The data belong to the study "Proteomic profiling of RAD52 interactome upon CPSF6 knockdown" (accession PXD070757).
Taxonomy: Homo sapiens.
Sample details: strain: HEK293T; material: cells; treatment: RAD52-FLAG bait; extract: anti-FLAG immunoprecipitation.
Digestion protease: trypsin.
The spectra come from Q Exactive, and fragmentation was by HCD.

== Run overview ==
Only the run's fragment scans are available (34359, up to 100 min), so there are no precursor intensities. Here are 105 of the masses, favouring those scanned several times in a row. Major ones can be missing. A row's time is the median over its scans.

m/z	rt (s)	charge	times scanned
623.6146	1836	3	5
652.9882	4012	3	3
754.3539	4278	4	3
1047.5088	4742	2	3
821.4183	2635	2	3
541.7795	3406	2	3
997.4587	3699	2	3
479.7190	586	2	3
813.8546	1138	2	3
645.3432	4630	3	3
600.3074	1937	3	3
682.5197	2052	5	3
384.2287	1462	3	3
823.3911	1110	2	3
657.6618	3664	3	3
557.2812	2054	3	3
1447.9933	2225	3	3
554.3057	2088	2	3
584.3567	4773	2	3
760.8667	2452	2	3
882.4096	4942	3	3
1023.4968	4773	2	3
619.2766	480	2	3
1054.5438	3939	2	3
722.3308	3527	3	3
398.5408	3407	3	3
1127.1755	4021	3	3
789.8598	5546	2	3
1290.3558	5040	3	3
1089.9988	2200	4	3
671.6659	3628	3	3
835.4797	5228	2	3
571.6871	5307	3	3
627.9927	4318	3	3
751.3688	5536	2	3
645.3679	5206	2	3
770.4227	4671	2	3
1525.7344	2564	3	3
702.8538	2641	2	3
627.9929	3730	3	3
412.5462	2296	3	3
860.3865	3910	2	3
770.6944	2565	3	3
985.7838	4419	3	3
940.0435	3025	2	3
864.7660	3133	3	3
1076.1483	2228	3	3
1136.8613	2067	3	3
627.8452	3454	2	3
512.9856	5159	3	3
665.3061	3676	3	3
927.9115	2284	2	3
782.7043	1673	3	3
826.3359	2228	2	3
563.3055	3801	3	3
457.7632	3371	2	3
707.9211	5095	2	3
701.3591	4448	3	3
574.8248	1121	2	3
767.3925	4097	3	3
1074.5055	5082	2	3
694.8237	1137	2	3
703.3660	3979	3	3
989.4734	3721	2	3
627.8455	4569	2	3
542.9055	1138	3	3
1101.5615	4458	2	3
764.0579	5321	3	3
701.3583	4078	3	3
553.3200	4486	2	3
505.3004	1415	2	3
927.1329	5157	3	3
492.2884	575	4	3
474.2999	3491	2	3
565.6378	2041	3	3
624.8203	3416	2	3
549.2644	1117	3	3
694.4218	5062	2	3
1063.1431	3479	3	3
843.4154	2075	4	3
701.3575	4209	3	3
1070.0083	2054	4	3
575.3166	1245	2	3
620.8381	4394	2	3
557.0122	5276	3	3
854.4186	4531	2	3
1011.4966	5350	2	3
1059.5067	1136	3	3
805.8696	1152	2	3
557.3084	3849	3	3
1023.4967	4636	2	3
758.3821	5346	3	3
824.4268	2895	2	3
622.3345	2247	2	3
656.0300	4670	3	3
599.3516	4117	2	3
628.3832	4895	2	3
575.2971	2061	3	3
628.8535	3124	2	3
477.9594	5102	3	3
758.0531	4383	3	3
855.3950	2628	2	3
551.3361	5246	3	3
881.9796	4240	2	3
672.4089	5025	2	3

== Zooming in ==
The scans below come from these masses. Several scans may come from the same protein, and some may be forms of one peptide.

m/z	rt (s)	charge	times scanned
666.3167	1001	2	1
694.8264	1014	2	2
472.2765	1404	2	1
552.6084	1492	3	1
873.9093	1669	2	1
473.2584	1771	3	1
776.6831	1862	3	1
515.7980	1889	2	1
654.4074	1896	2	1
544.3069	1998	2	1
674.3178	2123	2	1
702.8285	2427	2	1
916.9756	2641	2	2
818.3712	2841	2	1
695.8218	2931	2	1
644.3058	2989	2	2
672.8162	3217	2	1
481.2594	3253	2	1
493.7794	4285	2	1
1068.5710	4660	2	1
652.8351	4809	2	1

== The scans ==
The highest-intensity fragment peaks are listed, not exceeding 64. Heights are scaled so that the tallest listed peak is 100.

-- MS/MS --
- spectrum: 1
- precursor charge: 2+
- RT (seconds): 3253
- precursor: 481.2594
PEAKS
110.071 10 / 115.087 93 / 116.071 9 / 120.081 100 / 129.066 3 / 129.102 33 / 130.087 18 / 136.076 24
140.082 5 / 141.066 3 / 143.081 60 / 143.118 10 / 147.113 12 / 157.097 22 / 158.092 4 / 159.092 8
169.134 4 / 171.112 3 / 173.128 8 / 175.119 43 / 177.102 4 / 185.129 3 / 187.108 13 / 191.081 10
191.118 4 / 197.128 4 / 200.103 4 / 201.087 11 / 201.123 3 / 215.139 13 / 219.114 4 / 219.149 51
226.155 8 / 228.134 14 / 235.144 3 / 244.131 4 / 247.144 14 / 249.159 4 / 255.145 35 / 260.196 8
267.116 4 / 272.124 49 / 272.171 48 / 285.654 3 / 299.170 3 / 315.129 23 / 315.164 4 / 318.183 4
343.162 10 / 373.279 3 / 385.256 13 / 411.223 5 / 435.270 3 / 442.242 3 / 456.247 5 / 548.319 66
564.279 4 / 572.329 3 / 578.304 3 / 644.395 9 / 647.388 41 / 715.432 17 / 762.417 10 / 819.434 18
Putative IDs: {"(+43.01)-VGDVYIPR": "highly likely"}
From: Serine/arginine-rich splicing factor 2 (SRSF2, Q01130) (or a close relative)
Marked peaks: 175.12: y1 | 272.17: y2 | 385.26: y3 | 548.32: y4 | 647.39: y5 | 762.42: y6 | 819.43: y7 | 143.08: b1 | 200.10: b2 | 315.13: b3 | 158.09: y1-NH3 | 255.15: y2-NH3 | 115.09: a1 | 272.12: int GDV | 136.08: immonium Y

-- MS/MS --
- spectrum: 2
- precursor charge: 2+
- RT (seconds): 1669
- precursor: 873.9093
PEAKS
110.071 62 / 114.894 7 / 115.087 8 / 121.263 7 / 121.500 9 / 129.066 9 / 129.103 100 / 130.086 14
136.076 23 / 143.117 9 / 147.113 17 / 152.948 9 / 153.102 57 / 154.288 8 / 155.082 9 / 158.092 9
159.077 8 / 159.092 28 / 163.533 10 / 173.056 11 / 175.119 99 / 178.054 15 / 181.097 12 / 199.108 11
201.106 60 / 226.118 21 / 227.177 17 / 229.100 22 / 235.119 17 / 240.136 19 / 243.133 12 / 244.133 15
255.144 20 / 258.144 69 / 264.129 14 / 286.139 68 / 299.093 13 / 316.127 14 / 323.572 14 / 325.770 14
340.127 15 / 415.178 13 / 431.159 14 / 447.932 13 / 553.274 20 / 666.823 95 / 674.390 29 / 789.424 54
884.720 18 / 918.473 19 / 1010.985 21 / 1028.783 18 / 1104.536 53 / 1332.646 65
Putative IDs: {"DGIEPMWEDEKNKR": "almost certain"}
From: Eukaryotic translation initiation factor 4E (EIF4E, P06730)
Marked peaks: 175.12: y1 | 674.39: y5 | 789.42: y6 | 918.47: y7 | 1104.54: y8 | 1332.65: y10 | 666.82: y10++ | 173.06: b2 | 286.14: b3 | 415.18: b4 | 158.09: y1-NH3 | 258.14: a3 | 201.11: int PM-CO | 229.10: int PM | 243.13: int IE | 316.13: int WE | 431.16: int WED | 159.09: immonium W

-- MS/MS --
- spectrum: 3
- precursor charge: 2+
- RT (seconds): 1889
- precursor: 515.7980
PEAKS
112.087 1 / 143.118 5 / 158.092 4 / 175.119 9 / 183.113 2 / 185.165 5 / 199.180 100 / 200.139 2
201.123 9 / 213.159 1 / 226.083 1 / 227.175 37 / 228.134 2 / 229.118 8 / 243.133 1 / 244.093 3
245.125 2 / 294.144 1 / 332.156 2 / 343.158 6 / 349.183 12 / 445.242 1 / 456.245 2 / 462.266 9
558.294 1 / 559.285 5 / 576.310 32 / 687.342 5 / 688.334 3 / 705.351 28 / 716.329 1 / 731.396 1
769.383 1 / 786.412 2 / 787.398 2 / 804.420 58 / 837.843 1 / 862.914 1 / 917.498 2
Putative IDs: {"LIVENLSSR": "almost certain"}
From: Serine/arginine-rich splicing factor 6 (SRSF6, Q13247) (or a close relative)
Marked peaks: 175.12: y1 | 349.18: y3 | 462.27: y4 | 576.31: y5 | 705.35: y6 | 804.42: y7 | 917.50: y8 | 227.18: b2 | 158.09: y1-NH3 | 245.13: y2-NH3 | 332.16: y3-NH3 | 445.24: y4-NH3 | 558.29: y5-H2O | 559.29: y5-NH3 | 687.34: y6-H2O | 786.41: y7-H2O | 787.40: y7-NH3 | 199.18: a2 | 183.11: int LS-H2O | 185.17: int IV-CO | 200.14: int NL-CO | 201.12: int LS | 213.16: int IV | 226.08: int EN-H2O | 228.13: int NL | 229.12: int VE | 244.09: int EN | 343.16: int VEN | 456.25: int IVEN | 112.09: immonium R-NH3

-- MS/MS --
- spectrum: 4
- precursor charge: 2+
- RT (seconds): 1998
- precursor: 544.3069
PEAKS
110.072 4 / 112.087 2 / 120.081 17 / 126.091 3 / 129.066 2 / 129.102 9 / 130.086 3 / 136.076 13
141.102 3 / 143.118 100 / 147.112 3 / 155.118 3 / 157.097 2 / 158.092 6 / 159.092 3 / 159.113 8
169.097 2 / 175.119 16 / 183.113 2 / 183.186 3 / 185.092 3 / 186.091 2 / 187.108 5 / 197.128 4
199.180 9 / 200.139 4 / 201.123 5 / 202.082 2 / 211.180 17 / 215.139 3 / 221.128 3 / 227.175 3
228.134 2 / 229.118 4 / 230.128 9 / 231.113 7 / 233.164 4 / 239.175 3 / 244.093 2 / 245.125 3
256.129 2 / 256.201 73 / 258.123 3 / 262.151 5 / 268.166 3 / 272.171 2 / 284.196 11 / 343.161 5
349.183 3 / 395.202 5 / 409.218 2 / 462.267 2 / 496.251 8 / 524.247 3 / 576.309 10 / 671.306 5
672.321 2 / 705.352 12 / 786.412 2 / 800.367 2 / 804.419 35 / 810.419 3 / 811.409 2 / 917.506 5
Relative to scan 3, the neutral mass is about 57.02 Da heavier. The peaks in common include that scan's y1, y3, y4, y5, y6, y7 and y8. Moved by the same mass: scan 3's b2 to 284.20.
Putative IDs: {"(+57.02)-LIVENLSSR": "highly likely"}
From: Serine/arginine-rich splicing factor 6 (SRSF6, Q13247) (or a close relative)
Marked peaks: 175.12: y1 | 262.15: y2 | 349.18: y3 | 462.27: y4 | 576.31: y5 | 705.35: y6 | 804.42: y7 | 917.51: y8 | 284.20: b2 | 158.09: y1-NH3 | 245.13: y2-NH3 | 786.41: y7-H2O | 143.12: a1 | 256.20: a2 | 183.11: int LS-H2O | 200.14: int NL-CO | 201.12: int LS | 228.13: int NL | 229.12: int VE | 244.09: int EN | 343.16: int VEN | 112.09: immonium R-NH3

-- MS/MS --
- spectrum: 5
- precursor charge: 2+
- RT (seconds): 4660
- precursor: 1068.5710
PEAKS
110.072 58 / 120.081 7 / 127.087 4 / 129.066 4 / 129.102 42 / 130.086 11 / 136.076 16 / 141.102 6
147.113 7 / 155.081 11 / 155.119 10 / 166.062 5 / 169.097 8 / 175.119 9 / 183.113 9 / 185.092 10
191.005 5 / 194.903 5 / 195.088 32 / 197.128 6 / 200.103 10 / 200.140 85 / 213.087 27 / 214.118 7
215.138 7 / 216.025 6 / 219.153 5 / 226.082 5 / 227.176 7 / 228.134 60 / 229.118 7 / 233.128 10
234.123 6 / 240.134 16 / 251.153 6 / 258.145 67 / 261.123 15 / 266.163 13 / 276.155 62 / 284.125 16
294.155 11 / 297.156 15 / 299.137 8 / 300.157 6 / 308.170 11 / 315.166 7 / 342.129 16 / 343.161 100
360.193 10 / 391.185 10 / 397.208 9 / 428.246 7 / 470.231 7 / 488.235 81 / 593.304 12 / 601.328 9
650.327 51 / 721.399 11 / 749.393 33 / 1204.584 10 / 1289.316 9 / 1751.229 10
Putative IDs: {"(+57.02)-GIDIHGVPYVINVTLPDEK": "more likely than not"}
From: ATP-dependent RNA helicase DDX1 (DDX1, Q92499), if the peptide is right
Marked peaks: 147.11: y1 | 276.16: y2 | 391.19: y3 | 488.24: y4 | 228.13: b2 | 343.16: b3 | 593.30: b5 | 650.33: b6 | 749.39: b7 | 129.10: y1-H2O | 130.09: y1-NH3 | 258.15: y2-H2O | 200.14: a2 | 315.17: a3 | 721.40: a7 | 185.09: int PD-CO | 195.09: int HG | 197.13: int VP | 213.09: int PD | 214.12: int NV | 215.14: int TL | 229.12: int ID | 233.13: int PY-CO | 251.15: int IH | 261.12: int PY | 294.16: int HGV | 308.17: int IHG | 342.13: int PDE | 360.19: int VPY | 110.07: immonium H | 136.08: immonium Y

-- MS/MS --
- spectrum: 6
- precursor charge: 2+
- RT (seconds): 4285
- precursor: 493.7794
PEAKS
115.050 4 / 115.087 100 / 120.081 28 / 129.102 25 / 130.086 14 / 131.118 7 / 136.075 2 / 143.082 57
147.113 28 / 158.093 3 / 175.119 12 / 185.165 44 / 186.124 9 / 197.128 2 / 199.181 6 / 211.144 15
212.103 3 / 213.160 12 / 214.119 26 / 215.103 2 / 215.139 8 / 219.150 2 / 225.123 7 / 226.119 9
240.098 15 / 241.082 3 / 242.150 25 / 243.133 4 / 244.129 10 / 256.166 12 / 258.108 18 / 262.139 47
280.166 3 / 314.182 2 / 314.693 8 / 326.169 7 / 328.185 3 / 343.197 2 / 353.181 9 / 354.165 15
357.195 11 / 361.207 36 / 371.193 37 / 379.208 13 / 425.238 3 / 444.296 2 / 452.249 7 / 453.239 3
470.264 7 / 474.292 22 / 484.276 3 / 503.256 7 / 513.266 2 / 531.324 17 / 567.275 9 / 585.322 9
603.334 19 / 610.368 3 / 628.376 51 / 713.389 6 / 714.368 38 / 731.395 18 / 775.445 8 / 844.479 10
Putative IDs: {"(+43.01)-VIQEIVDK": "highly likely"}
From: RNA-binding protein FXR1 (FXR1, P51114) (or a close relative)
Marked peaks: 147.11: y1 | 262.14: y2 | 361.21: y3 | 474.29: y4 | 603.33: y5 | 731.40: y6 | 844.48: y7 | 143.08: b1 | 256.17: b2 | 513.27: b4 | 129.10: y1-H2O | 130.09: y1-NH3 | 244.13: y2-H2O | 343.20: y3-H2O | 585.32: y5-H2O | 713.39: y6-H2O | 714.37: y6-NH3 | 357.20: y6-H2O++ | 115.09: a1 | 185.17: int IV-CO | 213.16: int IV | 215.10: int VD | 215.14: int EI-CO | 225.12: int EI-H2O | 240.10: int QE-H2O | 242.15: int IQ | 243.13: int EI | 258.11: int QE | 328.19: int IVD | 353.18: int IQE-H2O | 371.19: int IQE | 470.26: int QEIV | 484.28: int IQEI

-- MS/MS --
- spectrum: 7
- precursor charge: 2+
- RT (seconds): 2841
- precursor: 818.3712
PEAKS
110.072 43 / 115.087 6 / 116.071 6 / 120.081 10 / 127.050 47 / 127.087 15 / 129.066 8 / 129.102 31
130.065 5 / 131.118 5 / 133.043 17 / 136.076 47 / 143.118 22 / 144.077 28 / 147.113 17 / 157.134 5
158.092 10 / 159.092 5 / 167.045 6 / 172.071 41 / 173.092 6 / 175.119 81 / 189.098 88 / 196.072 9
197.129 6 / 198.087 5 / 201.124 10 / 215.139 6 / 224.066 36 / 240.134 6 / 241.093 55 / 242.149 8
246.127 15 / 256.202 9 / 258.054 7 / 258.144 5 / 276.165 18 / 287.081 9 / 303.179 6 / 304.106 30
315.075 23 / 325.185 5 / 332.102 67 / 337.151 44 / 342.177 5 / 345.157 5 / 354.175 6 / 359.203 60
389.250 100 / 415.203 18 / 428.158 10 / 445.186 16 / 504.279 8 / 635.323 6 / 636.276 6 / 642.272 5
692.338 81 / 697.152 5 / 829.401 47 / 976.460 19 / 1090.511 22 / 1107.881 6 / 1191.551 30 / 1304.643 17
Putative IDs: {"(+57.02)-NC(+57.02)LTNFHGMDLTR": "highly likely"}
From: Small ribosomal subunit protein eS1 (RPS3A, P61247)
Marked peaks: 175.12: y1 | 276.17: y2 | 389.25: y3 | 504.28: y4 | 635.32: y5 | 692.34: y6 | 829.40: y7 | 415.20: y7++ | 976.46: y8 | 1090.51: y9 | 1191.55: y10 | 1304.64: y11 | 172.07: b1 | 332.10: b2 | 445.19: b3 | 158.09: y1-NH3 | 315.08: b2-NH3 | 428.16: b3-NH3 | 642.27: b5-H2O | 144.08: a1 | 304.11: a2 | 197.13: int LT-H2O | 215.14: int LT | 110.07: immonium H | 120.08: immonium F | 133.04: immonium C(cam)

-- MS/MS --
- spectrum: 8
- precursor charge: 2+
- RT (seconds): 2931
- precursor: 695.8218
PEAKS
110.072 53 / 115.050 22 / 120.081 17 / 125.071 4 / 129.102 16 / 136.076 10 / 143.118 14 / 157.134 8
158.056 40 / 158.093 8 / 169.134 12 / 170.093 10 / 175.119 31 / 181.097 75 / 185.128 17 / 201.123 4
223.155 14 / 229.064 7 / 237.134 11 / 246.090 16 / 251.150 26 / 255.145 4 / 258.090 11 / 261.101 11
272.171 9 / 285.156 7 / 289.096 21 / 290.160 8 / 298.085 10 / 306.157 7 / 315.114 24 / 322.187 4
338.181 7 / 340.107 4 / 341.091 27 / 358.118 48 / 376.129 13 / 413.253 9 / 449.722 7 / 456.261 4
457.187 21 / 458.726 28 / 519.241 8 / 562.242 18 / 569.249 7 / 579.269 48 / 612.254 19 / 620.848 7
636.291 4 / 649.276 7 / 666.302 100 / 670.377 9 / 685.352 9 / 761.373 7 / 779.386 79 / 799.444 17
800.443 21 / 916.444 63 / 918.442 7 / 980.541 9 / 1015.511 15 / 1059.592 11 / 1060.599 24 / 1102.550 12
Putative IDs: {"(+43.01)-NMSVHLSPC(+57.02)FR": "highly likely"}
From: Small ribosomal subunit protein uS17 (RPS11, P62280)
Marked peaks: 175.12: y1 | 322.19: y2 | 579.27: y4 | 666.30: y5 | 779.39: y6 | 916.44: y7 | 458.73: y7++ | 1015.51: y8 | 1102.55: y9 | 158.06: b1 | 289.10: b2 | 376.13: b3 | 612.25: b5 | 158.09: y1-NH3 | 562.24: y4-NH3 | 649.28: y5-NH3 | 761.37: y6-H2O | 449.72: y7-H2O++ | 358.12: b3-H2O | 457.19: b4-H2O | 261.10: a2 | 201.12: int LS | 223.16: int HL-CO | 237.13: int VH | 251.15: int HL | 258.09: int PC(+57.02) | 338.18: int HLS | 110.07: immonium H | 120.08: immonium F

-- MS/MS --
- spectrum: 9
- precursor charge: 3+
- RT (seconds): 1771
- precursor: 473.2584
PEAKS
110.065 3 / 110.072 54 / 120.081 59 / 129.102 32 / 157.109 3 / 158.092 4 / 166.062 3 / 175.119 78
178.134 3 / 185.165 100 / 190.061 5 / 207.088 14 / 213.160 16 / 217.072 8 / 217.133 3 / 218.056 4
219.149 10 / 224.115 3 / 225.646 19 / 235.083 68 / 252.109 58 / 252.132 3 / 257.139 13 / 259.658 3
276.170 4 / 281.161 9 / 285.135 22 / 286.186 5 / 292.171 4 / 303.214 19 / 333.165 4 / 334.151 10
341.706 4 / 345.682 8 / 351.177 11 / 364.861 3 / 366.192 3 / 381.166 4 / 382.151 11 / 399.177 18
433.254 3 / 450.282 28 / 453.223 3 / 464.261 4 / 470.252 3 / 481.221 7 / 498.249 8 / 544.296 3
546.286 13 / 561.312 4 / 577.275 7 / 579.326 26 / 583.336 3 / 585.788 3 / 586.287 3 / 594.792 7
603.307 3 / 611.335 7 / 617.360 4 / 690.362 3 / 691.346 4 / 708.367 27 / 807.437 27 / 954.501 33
Putative IDs: {"LVNHFVEEFKR": "almost certain"}
From: Heat shock 70 kDa protein 1A (HSPA1A, P0DMV8)
Marked peaks: 175.12: y1 | 303.21: y2 | 450.28: y3 | 225.65: y3++ | 579.33: y4 | 708.37: y5 | 807.44: y6 | 954.50: y7 | 546.29: y8++ | 603.31: y9++ | 213.16: b2 | 464.26: b4 | 611.34: b5 | 157.11: y1-H2O | 158.09: y1-NH3 | 286.19: y2-NH3 | 433.25: y3-NH3 | 217.13: y3-NH3++ | 561.31: y4-H2O | 281.16: y4-H2O++ | 690.36: y5-H2O | 691.35: y5-NH3 | 345.68: y5-H2O++ | 594.79: y9-NH3++ | 185.17: a2 | 583.34: a5 | 224.12: int NH-CO | 252.11: int NH | 257.14: int HF-CO | 276.17: int FK | 285.14: int HF | 351.18: int VNH | 399.18: int NHF | 498.25: int VNHF | 110.07: immonium H | 120.08: immonium F

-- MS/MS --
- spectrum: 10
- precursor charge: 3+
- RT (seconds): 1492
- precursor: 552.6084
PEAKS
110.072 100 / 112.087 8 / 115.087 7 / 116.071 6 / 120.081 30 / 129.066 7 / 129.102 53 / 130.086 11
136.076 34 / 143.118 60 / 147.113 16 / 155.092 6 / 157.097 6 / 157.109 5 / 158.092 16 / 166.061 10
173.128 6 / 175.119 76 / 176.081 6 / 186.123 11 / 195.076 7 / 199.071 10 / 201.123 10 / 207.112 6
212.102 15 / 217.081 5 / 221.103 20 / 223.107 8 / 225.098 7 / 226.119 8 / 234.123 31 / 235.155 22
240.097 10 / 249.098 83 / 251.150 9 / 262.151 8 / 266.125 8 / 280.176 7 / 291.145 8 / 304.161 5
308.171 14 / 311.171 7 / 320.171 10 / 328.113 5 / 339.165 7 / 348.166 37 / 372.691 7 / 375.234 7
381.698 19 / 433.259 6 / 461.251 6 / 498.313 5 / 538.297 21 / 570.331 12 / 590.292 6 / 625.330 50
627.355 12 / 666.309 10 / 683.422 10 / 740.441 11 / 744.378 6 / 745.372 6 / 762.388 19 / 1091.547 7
Putative IDs: {"(+57.02)-IHQESELHSYLSR": "about even", "IH(+57.02)QESELHSYLSR": "less likely"}
From: E3 ubiquitin-protein ligase CHIP (STUB1, Q9UNE7), if the peptide is right
Marked peaks for the first candidate: 175.12: y1 | 262.15: y2 | 375.23: y3 | 538.30: y4 | 625.33: y5 | 762.39: y6 | 381.70: y6++ | 1091.55: y9 | 308.17: b2 | 157.11: y1-H2O | 158.09: y1-NH3 | 304.16: y5-H2O++ | 744.38: y6-H2O | 372.69: y6-H2O++ | 666.31: y11-NH3++ | 143.12: a1 | 280.18: a2 | 173.13: int LS-CO | 199.07: int ES-H2O | 201.12: int LS | 217.08: int ES | 225.10: int HS | 251.15: int LH | 266.13: int HQ | 110.07: immonium H | 112.09: immonium R-NH3 | 136.08: immonium Y

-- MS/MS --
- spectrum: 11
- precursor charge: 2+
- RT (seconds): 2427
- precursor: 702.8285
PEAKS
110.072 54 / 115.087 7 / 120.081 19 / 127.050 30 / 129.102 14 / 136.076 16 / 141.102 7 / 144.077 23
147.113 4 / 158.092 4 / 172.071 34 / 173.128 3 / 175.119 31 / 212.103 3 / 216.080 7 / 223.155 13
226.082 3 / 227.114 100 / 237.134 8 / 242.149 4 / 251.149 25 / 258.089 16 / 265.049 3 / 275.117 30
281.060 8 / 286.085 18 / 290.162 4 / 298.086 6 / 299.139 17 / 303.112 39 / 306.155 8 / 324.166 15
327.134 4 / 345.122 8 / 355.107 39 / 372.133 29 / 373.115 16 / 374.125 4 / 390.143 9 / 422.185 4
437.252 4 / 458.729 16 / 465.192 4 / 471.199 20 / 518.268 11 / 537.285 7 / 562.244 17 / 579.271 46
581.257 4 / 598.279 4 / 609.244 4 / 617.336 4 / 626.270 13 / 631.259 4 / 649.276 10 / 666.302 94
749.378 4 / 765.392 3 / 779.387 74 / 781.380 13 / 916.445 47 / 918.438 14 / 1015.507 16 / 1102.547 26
Relative to scan 8, the neutral mass is about 14.01 Da heavier. Recurring here: that scan's y1, y4, y5, y6, y7, y7++, y8 and y9. Moved by the same mass: that scan's b1 to 172.07, b2 to 303.11, b3 to 390.14, b5 to 626.27.
Putative IDs: {"(+57.02)-NMSVHLSPC(+57.02)FR": "highly likely"}
From: Small ribosomal subunit protein uS17 (RPS11, P62280)
Marked peaks: 175.12: y1 | 579.27: y4 | 666.30: y5 | 779.39: y6 | 916.45: y7 | 458.73: y7++ | 1015.51: y8 | 1102.55: y9 | 172.07: b1 | 303.11: b2 | 390.14: b3 | 626.27: b5 | 158.09: y1-NH3 | 465.19: y3-NH3 | 562.24: y4-NH3 | 649.28: y5-NH3 | 286.09: b2-NH3 | 372.13: b3-H2O | 373.12: b3-NH3 | 471.20: b4-H2O | 609.24: b5-NH3 | 144.08: a1 | 275.12: a2 | 598.28: a5 | 223.16: int HL-CO | 237.13: int VH | 251.15: int HL | 258.09: int PC(+57.02) | 306.16: int SVH-H2O | 324.17: int SVH | 345.12: int SPC(+57.02) | 437.25: int SVHL | 110.07: immonium H | 120.08: immonium F

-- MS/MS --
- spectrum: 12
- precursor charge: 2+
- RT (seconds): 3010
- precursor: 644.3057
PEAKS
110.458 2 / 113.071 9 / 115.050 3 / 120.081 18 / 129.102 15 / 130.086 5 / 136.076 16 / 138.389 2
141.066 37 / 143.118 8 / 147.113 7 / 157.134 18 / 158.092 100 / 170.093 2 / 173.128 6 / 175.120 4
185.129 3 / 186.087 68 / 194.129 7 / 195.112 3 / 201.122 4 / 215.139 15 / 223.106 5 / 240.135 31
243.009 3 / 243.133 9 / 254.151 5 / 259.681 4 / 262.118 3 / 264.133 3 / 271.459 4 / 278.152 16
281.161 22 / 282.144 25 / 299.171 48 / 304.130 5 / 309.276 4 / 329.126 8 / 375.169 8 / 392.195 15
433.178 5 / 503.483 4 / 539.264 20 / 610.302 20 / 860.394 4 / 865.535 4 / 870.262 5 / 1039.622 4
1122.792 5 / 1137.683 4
Putative IDs: {"NALESYAFNMK": "almost certain"}
From: Heat shock 70 kDa protein 1A (HSPA1A, P0DMV8) (or a close relative)
Marked peaks: 147.11: y1 | 278.15: y2 | 392.20: y3 | 539.26: y4 | 610.30: y5 | 860.39: y7 | 186.09: b2 | 299.17: b3 | 129.10: y1-H2O | 130.09: y1-NH3 | 375.17: y3-NH3 | 281.16: b3-H2O | 282.14: b3-NH3 | 158.09: a2 | 157.13: int AL-CO | 185.13: int AL | 215.14: int LE-CO | 243.13: int LE | 262.12: int FN | 120.08: immonium F | 136.08: immonium Y

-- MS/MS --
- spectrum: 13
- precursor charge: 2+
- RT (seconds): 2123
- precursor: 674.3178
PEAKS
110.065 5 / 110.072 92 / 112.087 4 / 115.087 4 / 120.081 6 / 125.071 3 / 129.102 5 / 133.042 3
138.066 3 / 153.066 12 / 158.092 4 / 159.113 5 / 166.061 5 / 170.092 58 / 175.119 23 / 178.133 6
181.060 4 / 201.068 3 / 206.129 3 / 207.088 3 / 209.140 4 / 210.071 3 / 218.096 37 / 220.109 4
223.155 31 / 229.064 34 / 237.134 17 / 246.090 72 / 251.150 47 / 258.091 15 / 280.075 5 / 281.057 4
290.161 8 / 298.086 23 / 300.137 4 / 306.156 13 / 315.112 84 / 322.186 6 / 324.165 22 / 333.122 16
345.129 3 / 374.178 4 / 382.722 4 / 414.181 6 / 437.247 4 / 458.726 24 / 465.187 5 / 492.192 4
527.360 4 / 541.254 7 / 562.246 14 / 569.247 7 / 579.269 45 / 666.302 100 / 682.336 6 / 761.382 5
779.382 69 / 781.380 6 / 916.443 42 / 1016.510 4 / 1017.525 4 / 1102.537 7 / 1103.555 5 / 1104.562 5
Relative to scan 11, this peptide measures about 57.02 Da lighter. Shared peaks include that scan's y1, y4, y5, y6, y7, y7++ and y9. Shifted by that mass: that scan's b2 to 246.09, b3 to 333.12, b5 to 569.25.
Putative IDs: {"NMSVHLSPC(+57.02)FR": "almost certain"}
From: Small ribosomal subunit protein uS17 (RPS11, P62280)
Marked peaks: 175.12: y1 | 322.19: y2 | 579.27: y4 | 666.30: y5 | 779.38: y6 | 916.44: y7 | 458.73: y7++ | 1102.54: y9 | 246.09: b2 | 333.12: b3 | 569.25: b5 | 682.34: b6 | 158.09: y1-NH3 | 465.19: y3-NH3 | 562.25: y4-NH3 | 761.38: y6-H2O | 229.06: b2-NH3 | 315.11: b3-H2O | 414.18: b4-H2O | 218.10: a2 | 541.25: a5 | 209.14: int VH-CO | 223.16: int HL-CO | 237.13: int VH | 251.15: int HL | 258.09: int PC(+57.02) | 306.16: int SVH-H2O | 324.17: int SVH | 437.25: int SVHL | 492.19: int SPC(+57.02)F | 110.07: immonium H | 112.09: immonium R-NH3 | 120.08: immonium F | 133.04: immonium C(cam)

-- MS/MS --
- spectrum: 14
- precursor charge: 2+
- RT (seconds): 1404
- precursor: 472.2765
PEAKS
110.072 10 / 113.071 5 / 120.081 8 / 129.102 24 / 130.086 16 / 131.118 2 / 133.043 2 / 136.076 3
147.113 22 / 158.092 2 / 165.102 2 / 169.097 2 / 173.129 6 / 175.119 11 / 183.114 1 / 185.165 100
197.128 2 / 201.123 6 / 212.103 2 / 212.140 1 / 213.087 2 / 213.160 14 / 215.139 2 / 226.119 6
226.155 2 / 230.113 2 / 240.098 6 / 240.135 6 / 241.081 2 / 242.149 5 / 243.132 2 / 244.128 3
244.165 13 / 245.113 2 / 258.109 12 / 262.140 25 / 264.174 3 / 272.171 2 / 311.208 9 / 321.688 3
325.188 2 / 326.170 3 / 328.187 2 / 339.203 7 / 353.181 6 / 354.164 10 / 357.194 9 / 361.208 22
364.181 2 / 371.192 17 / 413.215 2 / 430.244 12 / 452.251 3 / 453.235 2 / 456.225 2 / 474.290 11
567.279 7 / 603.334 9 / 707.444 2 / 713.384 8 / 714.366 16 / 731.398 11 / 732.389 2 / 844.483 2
Against scan 6, the neutral mass is about 43.01 Da lighter. Recurring here: scan 6's y1, y2, y3, y4, y5, y6 and y7. Shifted by that mass: scan 6's b2 to 213.16.
Putative IDs: {"VIQEIVDK": "almost certain"}
From: RNA-binding protein FXR1 (FXR1, P51114) (or a close relative)
Marked peaks: 147.11: y1 | 262.14: y2 | 361.21: y3 | 474.29: y4 | 603.33: y5 | 731.40: y6 | 844.48: y7 | 213.16: b2 | 129.10: y1-H2O | 130.09: y1-NH3 | 244.13: y2-H2O | 245.11: y2-NH3 | 713.38: y6-H2O | 714.37: y6-NH3 | 357.19: y6-H2O++ | 452.25: b4-H2O | 453.24: b4-NH3 | 185.17: a2 | 215.14: int EI-CO | 230.11: int QE-CO | 240.10: int QE-H2O | 242.15: int IQ | 243.13: int EI | 258.11: int QE | 328.19: int IVD | 353.18: int IQE-H2O | 371.19: int IQE

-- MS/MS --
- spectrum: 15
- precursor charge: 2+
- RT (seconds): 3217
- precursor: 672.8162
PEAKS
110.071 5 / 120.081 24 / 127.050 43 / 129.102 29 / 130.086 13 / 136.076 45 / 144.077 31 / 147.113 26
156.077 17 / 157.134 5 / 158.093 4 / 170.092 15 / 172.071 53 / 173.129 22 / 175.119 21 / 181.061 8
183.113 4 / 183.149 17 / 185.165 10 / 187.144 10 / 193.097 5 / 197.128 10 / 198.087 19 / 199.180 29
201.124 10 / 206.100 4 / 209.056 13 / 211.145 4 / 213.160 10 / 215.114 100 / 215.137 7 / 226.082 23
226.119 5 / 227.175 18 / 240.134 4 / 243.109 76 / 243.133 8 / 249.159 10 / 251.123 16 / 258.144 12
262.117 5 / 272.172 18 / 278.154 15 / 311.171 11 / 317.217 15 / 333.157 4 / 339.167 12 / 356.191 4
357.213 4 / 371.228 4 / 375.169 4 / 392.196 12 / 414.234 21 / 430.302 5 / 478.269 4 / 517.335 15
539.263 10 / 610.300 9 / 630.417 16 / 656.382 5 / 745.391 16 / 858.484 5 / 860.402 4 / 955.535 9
Against scan 12, this peptide measures about 57.02 Da heavier. Shared peaks include scan 12's y1, y2, y3, y4, y5 and y7. Moved by the same mass: scan 12's b2 to 243.11, b3 to 356.19.
Putative IDs: {"(+57.02)-NALESYAFNMK": "highly likely"}
From: Heat shock 70 kDa protein 1A (HSPA1A, P0DMV8) (or a close relative)
Marked peaks: 147.11: y1 | 278.15: y2 | 392.20: y3 | 539.26: y4 | 610.30: y5 | 860.40: y7 | 172.07: b1 | 243.11: b2 | 356.19: b3 | 129.10: y1-H2O | 130.09: y1-NH3 | 375.17: y3-NH3 | 226.08: b2-NH3 | 339.17: b3-NH3 | 144.08: a1 | 215.11: a2 | 243.13: int LE | 262.12: int FN | 333.16: int AFN | 120.08: immonium F | 136.08: immonium Y

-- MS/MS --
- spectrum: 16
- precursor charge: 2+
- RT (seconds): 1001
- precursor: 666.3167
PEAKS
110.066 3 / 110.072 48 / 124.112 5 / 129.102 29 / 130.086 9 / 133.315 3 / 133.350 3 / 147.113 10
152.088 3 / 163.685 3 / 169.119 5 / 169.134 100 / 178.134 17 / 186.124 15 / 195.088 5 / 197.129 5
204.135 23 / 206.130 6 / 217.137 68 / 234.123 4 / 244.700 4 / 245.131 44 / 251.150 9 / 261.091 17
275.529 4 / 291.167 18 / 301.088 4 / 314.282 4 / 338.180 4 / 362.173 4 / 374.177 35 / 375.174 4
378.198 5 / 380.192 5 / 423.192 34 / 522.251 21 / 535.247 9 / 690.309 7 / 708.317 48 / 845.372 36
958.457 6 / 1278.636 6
Putative IDs: {"LMELHGEGSSSGK": "almost certain"}
From: Small ribosomal subunit protein eS1 (RPS3A, P61247)
Marked peaks: 147.11: y1 | 204.14: y2 | 291.17: y3 | 378.20: y4 | 522.25: y6 | 708.32: y8 | 845.37: y9 | 423.19: y9++ | 958.46: y10 | 245.13: b2 | 374.18: b3 | 129.10: y1-H2O | 130.09: y1-NH3 | 186.12: y2-H2O | 690.31: y8-H2O | 535.25: y11-H2O++ | 217.14: a2 | 195.09: int HG | 251.15: int LH | 261.09: int ME | 380.19: int ELH | 110.07: immonium H

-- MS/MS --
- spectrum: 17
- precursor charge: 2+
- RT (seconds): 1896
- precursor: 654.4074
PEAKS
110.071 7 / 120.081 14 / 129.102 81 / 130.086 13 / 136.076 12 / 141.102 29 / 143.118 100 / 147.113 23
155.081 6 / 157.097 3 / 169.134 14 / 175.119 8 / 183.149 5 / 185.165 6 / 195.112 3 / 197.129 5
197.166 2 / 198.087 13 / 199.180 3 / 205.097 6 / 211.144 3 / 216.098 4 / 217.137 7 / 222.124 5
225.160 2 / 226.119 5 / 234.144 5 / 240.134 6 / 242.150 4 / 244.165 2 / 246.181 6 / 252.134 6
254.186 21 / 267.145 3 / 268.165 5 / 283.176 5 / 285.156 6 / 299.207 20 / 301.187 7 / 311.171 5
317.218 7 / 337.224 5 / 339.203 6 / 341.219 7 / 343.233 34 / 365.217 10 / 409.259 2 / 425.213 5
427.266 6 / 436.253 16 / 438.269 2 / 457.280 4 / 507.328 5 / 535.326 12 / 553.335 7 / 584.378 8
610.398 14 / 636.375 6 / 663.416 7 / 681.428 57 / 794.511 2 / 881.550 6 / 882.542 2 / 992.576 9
Putative IDs: {"(+57.02)-LKQSLPPGLAVK": "more likely than not"}
From: Large ribosomal subunit protein eL38 (RPL38, P63173), if the peptide is right
Marked peaks: 147.11: y1 | 246.18: y2 | 317.22: y3 | 584.38: y6 | 681.43: y7 | 341.22: y7++ | 794.51: y8 | 881.55: y9 | 299.21: b2 | 427.27: b3 | 129.10: y1-H2O | 130.09: y1-NH3 | 992.58: y10-NH3 | 409.26: b3-H2O | 143.12: a1 | 242.15: int GLA | 252.13: int PPG | 268.17: int PGL | 339.20: int PGLA | 365.22: int LPPG | 436.25: int PPGLA | 438.27: int PGLAV | 535.33: int PPGLAV

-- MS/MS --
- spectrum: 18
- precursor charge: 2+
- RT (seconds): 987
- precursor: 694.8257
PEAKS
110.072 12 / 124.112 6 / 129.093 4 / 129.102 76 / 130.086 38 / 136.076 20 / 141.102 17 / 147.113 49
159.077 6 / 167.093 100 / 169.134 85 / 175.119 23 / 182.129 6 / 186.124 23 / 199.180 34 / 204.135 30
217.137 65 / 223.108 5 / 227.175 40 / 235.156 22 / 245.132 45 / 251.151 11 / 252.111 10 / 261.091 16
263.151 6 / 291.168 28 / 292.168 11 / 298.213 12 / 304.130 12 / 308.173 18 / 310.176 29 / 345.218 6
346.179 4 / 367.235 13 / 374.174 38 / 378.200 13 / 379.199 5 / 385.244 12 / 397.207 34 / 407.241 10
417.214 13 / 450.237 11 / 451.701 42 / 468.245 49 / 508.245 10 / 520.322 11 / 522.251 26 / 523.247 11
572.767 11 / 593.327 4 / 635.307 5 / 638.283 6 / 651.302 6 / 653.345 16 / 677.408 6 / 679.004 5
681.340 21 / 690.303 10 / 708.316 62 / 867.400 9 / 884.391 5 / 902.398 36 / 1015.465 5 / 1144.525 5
Against scan 16, this peptide measures about 57.02 Da heavier. Shared peaks include scan 16's b2, b3, y1, y2, y3, y4, y6 and y8. Shifted by that mass, divided by the ion's charge: that scan's y9 to 902.40, y9++ to 451.70.
Putative IDs: {"LMELH(+57.02)GEGSSSGK": "highly likely"}
From: Small ribosomal subunit protein eS1 (RPS3A, P61247)
Marked peaks: 147.11: y1 | 204.14: y2 | 291.17: y3 | 378.20: y4 | 522.25: y6 | 651.30: y7 | 708.32: y8 | 902.40: y9 | 451.70: y9++ | 508.25: y10++ | 1144.53: y11 | 572.77: y11++ | 638.28: y12++ | 245.13: b2 | 374.17: b3 | 681.34: b5 | 867.40: b7 | 129.10: y1-H2O | 130.09: y1-NH3 | 186.12: y2-H2O | 690.30: y8-H2O | 884.39: y9-H2O | 217.14: a2 | 346.18: a3 | 653.35: a5 | 252.11: int H(+57.02)G | 261.09: int ME | 308.17: int LH(+57.02) | 110.07: immonium H

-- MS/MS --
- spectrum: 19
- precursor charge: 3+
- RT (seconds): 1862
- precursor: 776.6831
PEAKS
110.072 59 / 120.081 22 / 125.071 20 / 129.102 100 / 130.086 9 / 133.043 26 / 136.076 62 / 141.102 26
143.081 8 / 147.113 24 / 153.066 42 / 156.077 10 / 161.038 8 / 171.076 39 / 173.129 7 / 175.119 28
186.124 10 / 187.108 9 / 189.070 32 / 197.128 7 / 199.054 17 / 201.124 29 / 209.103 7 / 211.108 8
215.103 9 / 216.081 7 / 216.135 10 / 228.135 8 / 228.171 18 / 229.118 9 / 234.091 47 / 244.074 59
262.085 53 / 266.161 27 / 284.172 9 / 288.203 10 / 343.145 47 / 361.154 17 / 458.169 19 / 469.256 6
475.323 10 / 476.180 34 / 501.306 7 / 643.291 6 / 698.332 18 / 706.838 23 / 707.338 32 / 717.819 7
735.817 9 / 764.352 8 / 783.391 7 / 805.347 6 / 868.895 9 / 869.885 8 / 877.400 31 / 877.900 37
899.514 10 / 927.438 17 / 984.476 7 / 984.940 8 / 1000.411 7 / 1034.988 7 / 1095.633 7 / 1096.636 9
Putative IDs: {"C(+57.02)TVDVPEDLREAC(+57.02)ANENAHK": "highly likely"}
From: RNA-binding protein FXR1 (FXR1, P51114)
Marked peaks: 147.11: y1 | 284.17: y2 | 469.26: y4 | 706.84: y12++ | 764.35: y13++ | 877.40: y15++ | 262.09: b2 | 361.15: b3 | 476.18: b4 | 129.10: y1-H2O | 130.09: y1-NH3 | 266.16: y2-H2O | 698.33: y12-NH3++ | 868.90: y15-NH3++ | 244.07: b2-H2O | 343.15: b3-H2O | 458.17: b4-H2O | 133.04: a1 | 234.09: a2 | 110.07: immonium H | 707.34: y12++ isotope | 877.90: y15++ isotope

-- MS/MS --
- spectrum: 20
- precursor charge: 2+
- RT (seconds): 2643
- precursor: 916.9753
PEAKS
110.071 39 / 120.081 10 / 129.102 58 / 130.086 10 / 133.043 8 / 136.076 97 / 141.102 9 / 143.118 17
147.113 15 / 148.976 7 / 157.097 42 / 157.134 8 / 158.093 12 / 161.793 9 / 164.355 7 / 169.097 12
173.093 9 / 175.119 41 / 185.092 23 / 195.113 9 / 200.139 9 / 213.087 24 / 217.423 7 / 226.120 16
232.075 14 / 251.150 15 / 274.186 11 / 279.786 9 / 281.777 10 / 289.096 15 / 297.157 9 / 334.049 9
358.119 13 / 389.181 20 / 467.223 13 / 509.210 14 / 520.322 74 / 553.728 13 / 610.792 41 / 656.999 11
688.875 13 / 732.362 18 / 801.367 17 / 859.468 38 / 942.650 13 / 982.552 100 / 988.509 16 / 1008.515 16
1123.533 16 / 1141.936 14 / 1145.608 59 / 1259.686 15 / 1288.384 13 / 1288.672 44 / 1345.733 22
Putative IDs: {"KAC(+57.02)QSIYPLHDVFVR": "almost certain"}
From: Small ribosomal subunit protein eS1 (RPS3A, P61247)
Marked peaks: 175.12: y1 | 274.19: y2 | 520.32: y4 | 982.55: y8 | 1145.61: y9 | 1345.73: y11 | 200.14: b2 | 158.09: y1-NH3 | 110.07: immonium H | 120.08: immonium F | 133.04: immonium C(cam) | 136.08: immonium Y

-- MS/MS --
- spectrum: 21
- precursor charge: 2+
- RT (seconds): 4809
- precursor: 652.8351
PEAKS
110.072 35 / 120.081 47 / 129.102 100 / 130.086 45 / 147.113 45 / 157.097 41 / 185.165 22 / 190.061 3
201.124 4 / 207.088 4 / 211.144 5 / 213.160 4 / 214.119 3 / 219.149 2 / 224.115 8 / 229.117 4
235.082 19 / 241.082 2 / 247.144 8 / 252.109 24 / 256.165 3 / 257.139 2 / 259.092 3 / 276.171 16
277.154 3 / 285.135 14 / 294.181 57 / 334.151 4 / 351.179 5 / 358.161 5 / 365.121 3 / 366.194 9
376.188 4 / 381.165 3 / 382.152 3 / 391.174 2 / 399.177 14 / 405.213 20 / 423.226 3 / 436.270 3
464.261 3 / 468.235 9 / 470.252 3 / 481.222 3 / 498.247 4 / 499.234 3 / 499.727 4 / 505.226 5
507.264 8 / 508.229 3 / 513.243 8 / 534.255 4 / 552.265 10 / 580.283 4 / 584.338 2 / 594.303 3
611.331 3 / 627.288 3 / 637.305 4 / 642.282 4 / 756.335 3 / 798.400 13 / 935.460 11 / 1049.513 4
Putative IDs: {"(+43.01)-LVNHFVEEFK": "highly likely"}
From: Heat shock 70 kDa protein 1A (HSPA1A, P0DMV8)
Marked peaks: 147.11: y1 | 294.18: y2 | 423.23: y3 | 552.27: y4 | 798.40: y6 | 935.46: y7 | 468.24: y7++ | 1049.51: y8 | 157.10: b1 | 256.17: b2 | 507.26: b4 | 130.09: y1-NH3 | 276.17: y2-H2O | 277.15: y2-NH3 | 405.21: y3-H2O | 534.26: y4-H2O | 637.31: b5-NH3 | 129.10: a1 | 201.12: int VE-CO | 214.12: int VN | 219.15: int FV-CO | 224.12: int NH-CO | 229.12: int VE | 241.08: int EE-H2O | 247.14: int FV | 252.11: int NH | 257.14: int HF-CO | 259.09: int EE | 285.14: int HF | 351.18: int VNH | 358.16: int VEE | 376.19: int FVE | 399.18: int NHF | 498.25: int VNHF | 505.23: int FVEE | 513.24: int HFVE | 110.07: immonium H | 120.08: immonium F

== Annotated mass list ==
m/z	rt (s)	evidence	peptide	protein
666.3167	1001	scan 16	LMELHGEGSSSGK	RPS3A
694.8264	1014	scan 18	LMELH(+57.02)GEGSSSGK	RPS3A
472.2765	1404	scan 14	VIQEIVDK	FXR1 (or a close relative)
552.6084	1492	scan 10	(+57.02)-IHQESELHSYLSR (uncertain)	STUB1, if the peptide is right
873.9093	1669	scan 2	DGIEPMWEDEKNKR	EIF4E
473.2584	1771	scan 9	LVNHFVEEFKR	HSPA1A
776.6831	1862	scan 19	C(+57.02)TVDVPEDLREAC(+57.02)ANENAHK	FXR1
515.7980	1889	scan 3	LIVENLSSR	SRSF6 (or a close relative)
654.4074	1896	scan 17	(+57.02)-LKQSLPPGLAVK (uncertain)	RPL38, if the peptide is right
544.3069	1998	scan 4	(+57.02)-LIVENLSSR	SRSF6 (or a close relative)
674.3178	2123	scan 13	NMSVHLSPC(+57.02)FR	RPS11
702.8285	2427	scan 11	(+57.02)-NMSVHLSPC(+57.02)FR	RPS11
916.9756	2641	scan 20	KAC(+57.02)QSIYPLHDVFVR	RPS3A
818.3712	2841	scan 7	(+57.02)-NC(+57.02)LTNFHGMDLTR	RPS3A
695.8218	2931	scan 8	(+43.01)-NMSVHLSPC(+57.02)FR	RPS11
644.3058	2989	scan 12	NALESYAFNMK	HSPA1A (or a close relative)
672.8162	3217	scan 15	(+57.02)-NALESYAFNMK	HSPA1A (or a close relative)
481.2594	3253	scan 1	(+43.01)-VGDVYIPR	SRSF2 (or a close relative)
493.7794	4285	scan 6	(+43.01)-VIQEIVDK	FXR1 (or a close relative)
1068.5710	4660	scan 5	(+57.02)-GIDIHGVPYVINVTLPDEK (uncertain)	DDX1, if the peptide is right
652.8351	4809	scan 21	(+43.01)-LVNHFVEEFK	HSPA1A

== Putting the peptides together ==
- Scans 6, 14 and 19: 2 peptides of RNA-binding protein FXR1 (FXR1, P51114). These scans cover residues 129-148 and 303-310 of its 621 residues. 1 of the peptides could also come from a close relative.
- Scans 7, 16, 18 and 20: 3 peptides of Small ribosomal subunit protein eS1 (RPS3A, P61247). These scans cover residues 95-107, 199-213 and 228-240 of its 264 residues.
- Scans 9, 12, 15 and 21: 3 peptides of Heat shock 70 kDa protein 1A (HSPA1A, P0DMV8). These scans cover residues 237-247 and 540-550 of its 641 residues. 1 of the peptides could also come from a close relative.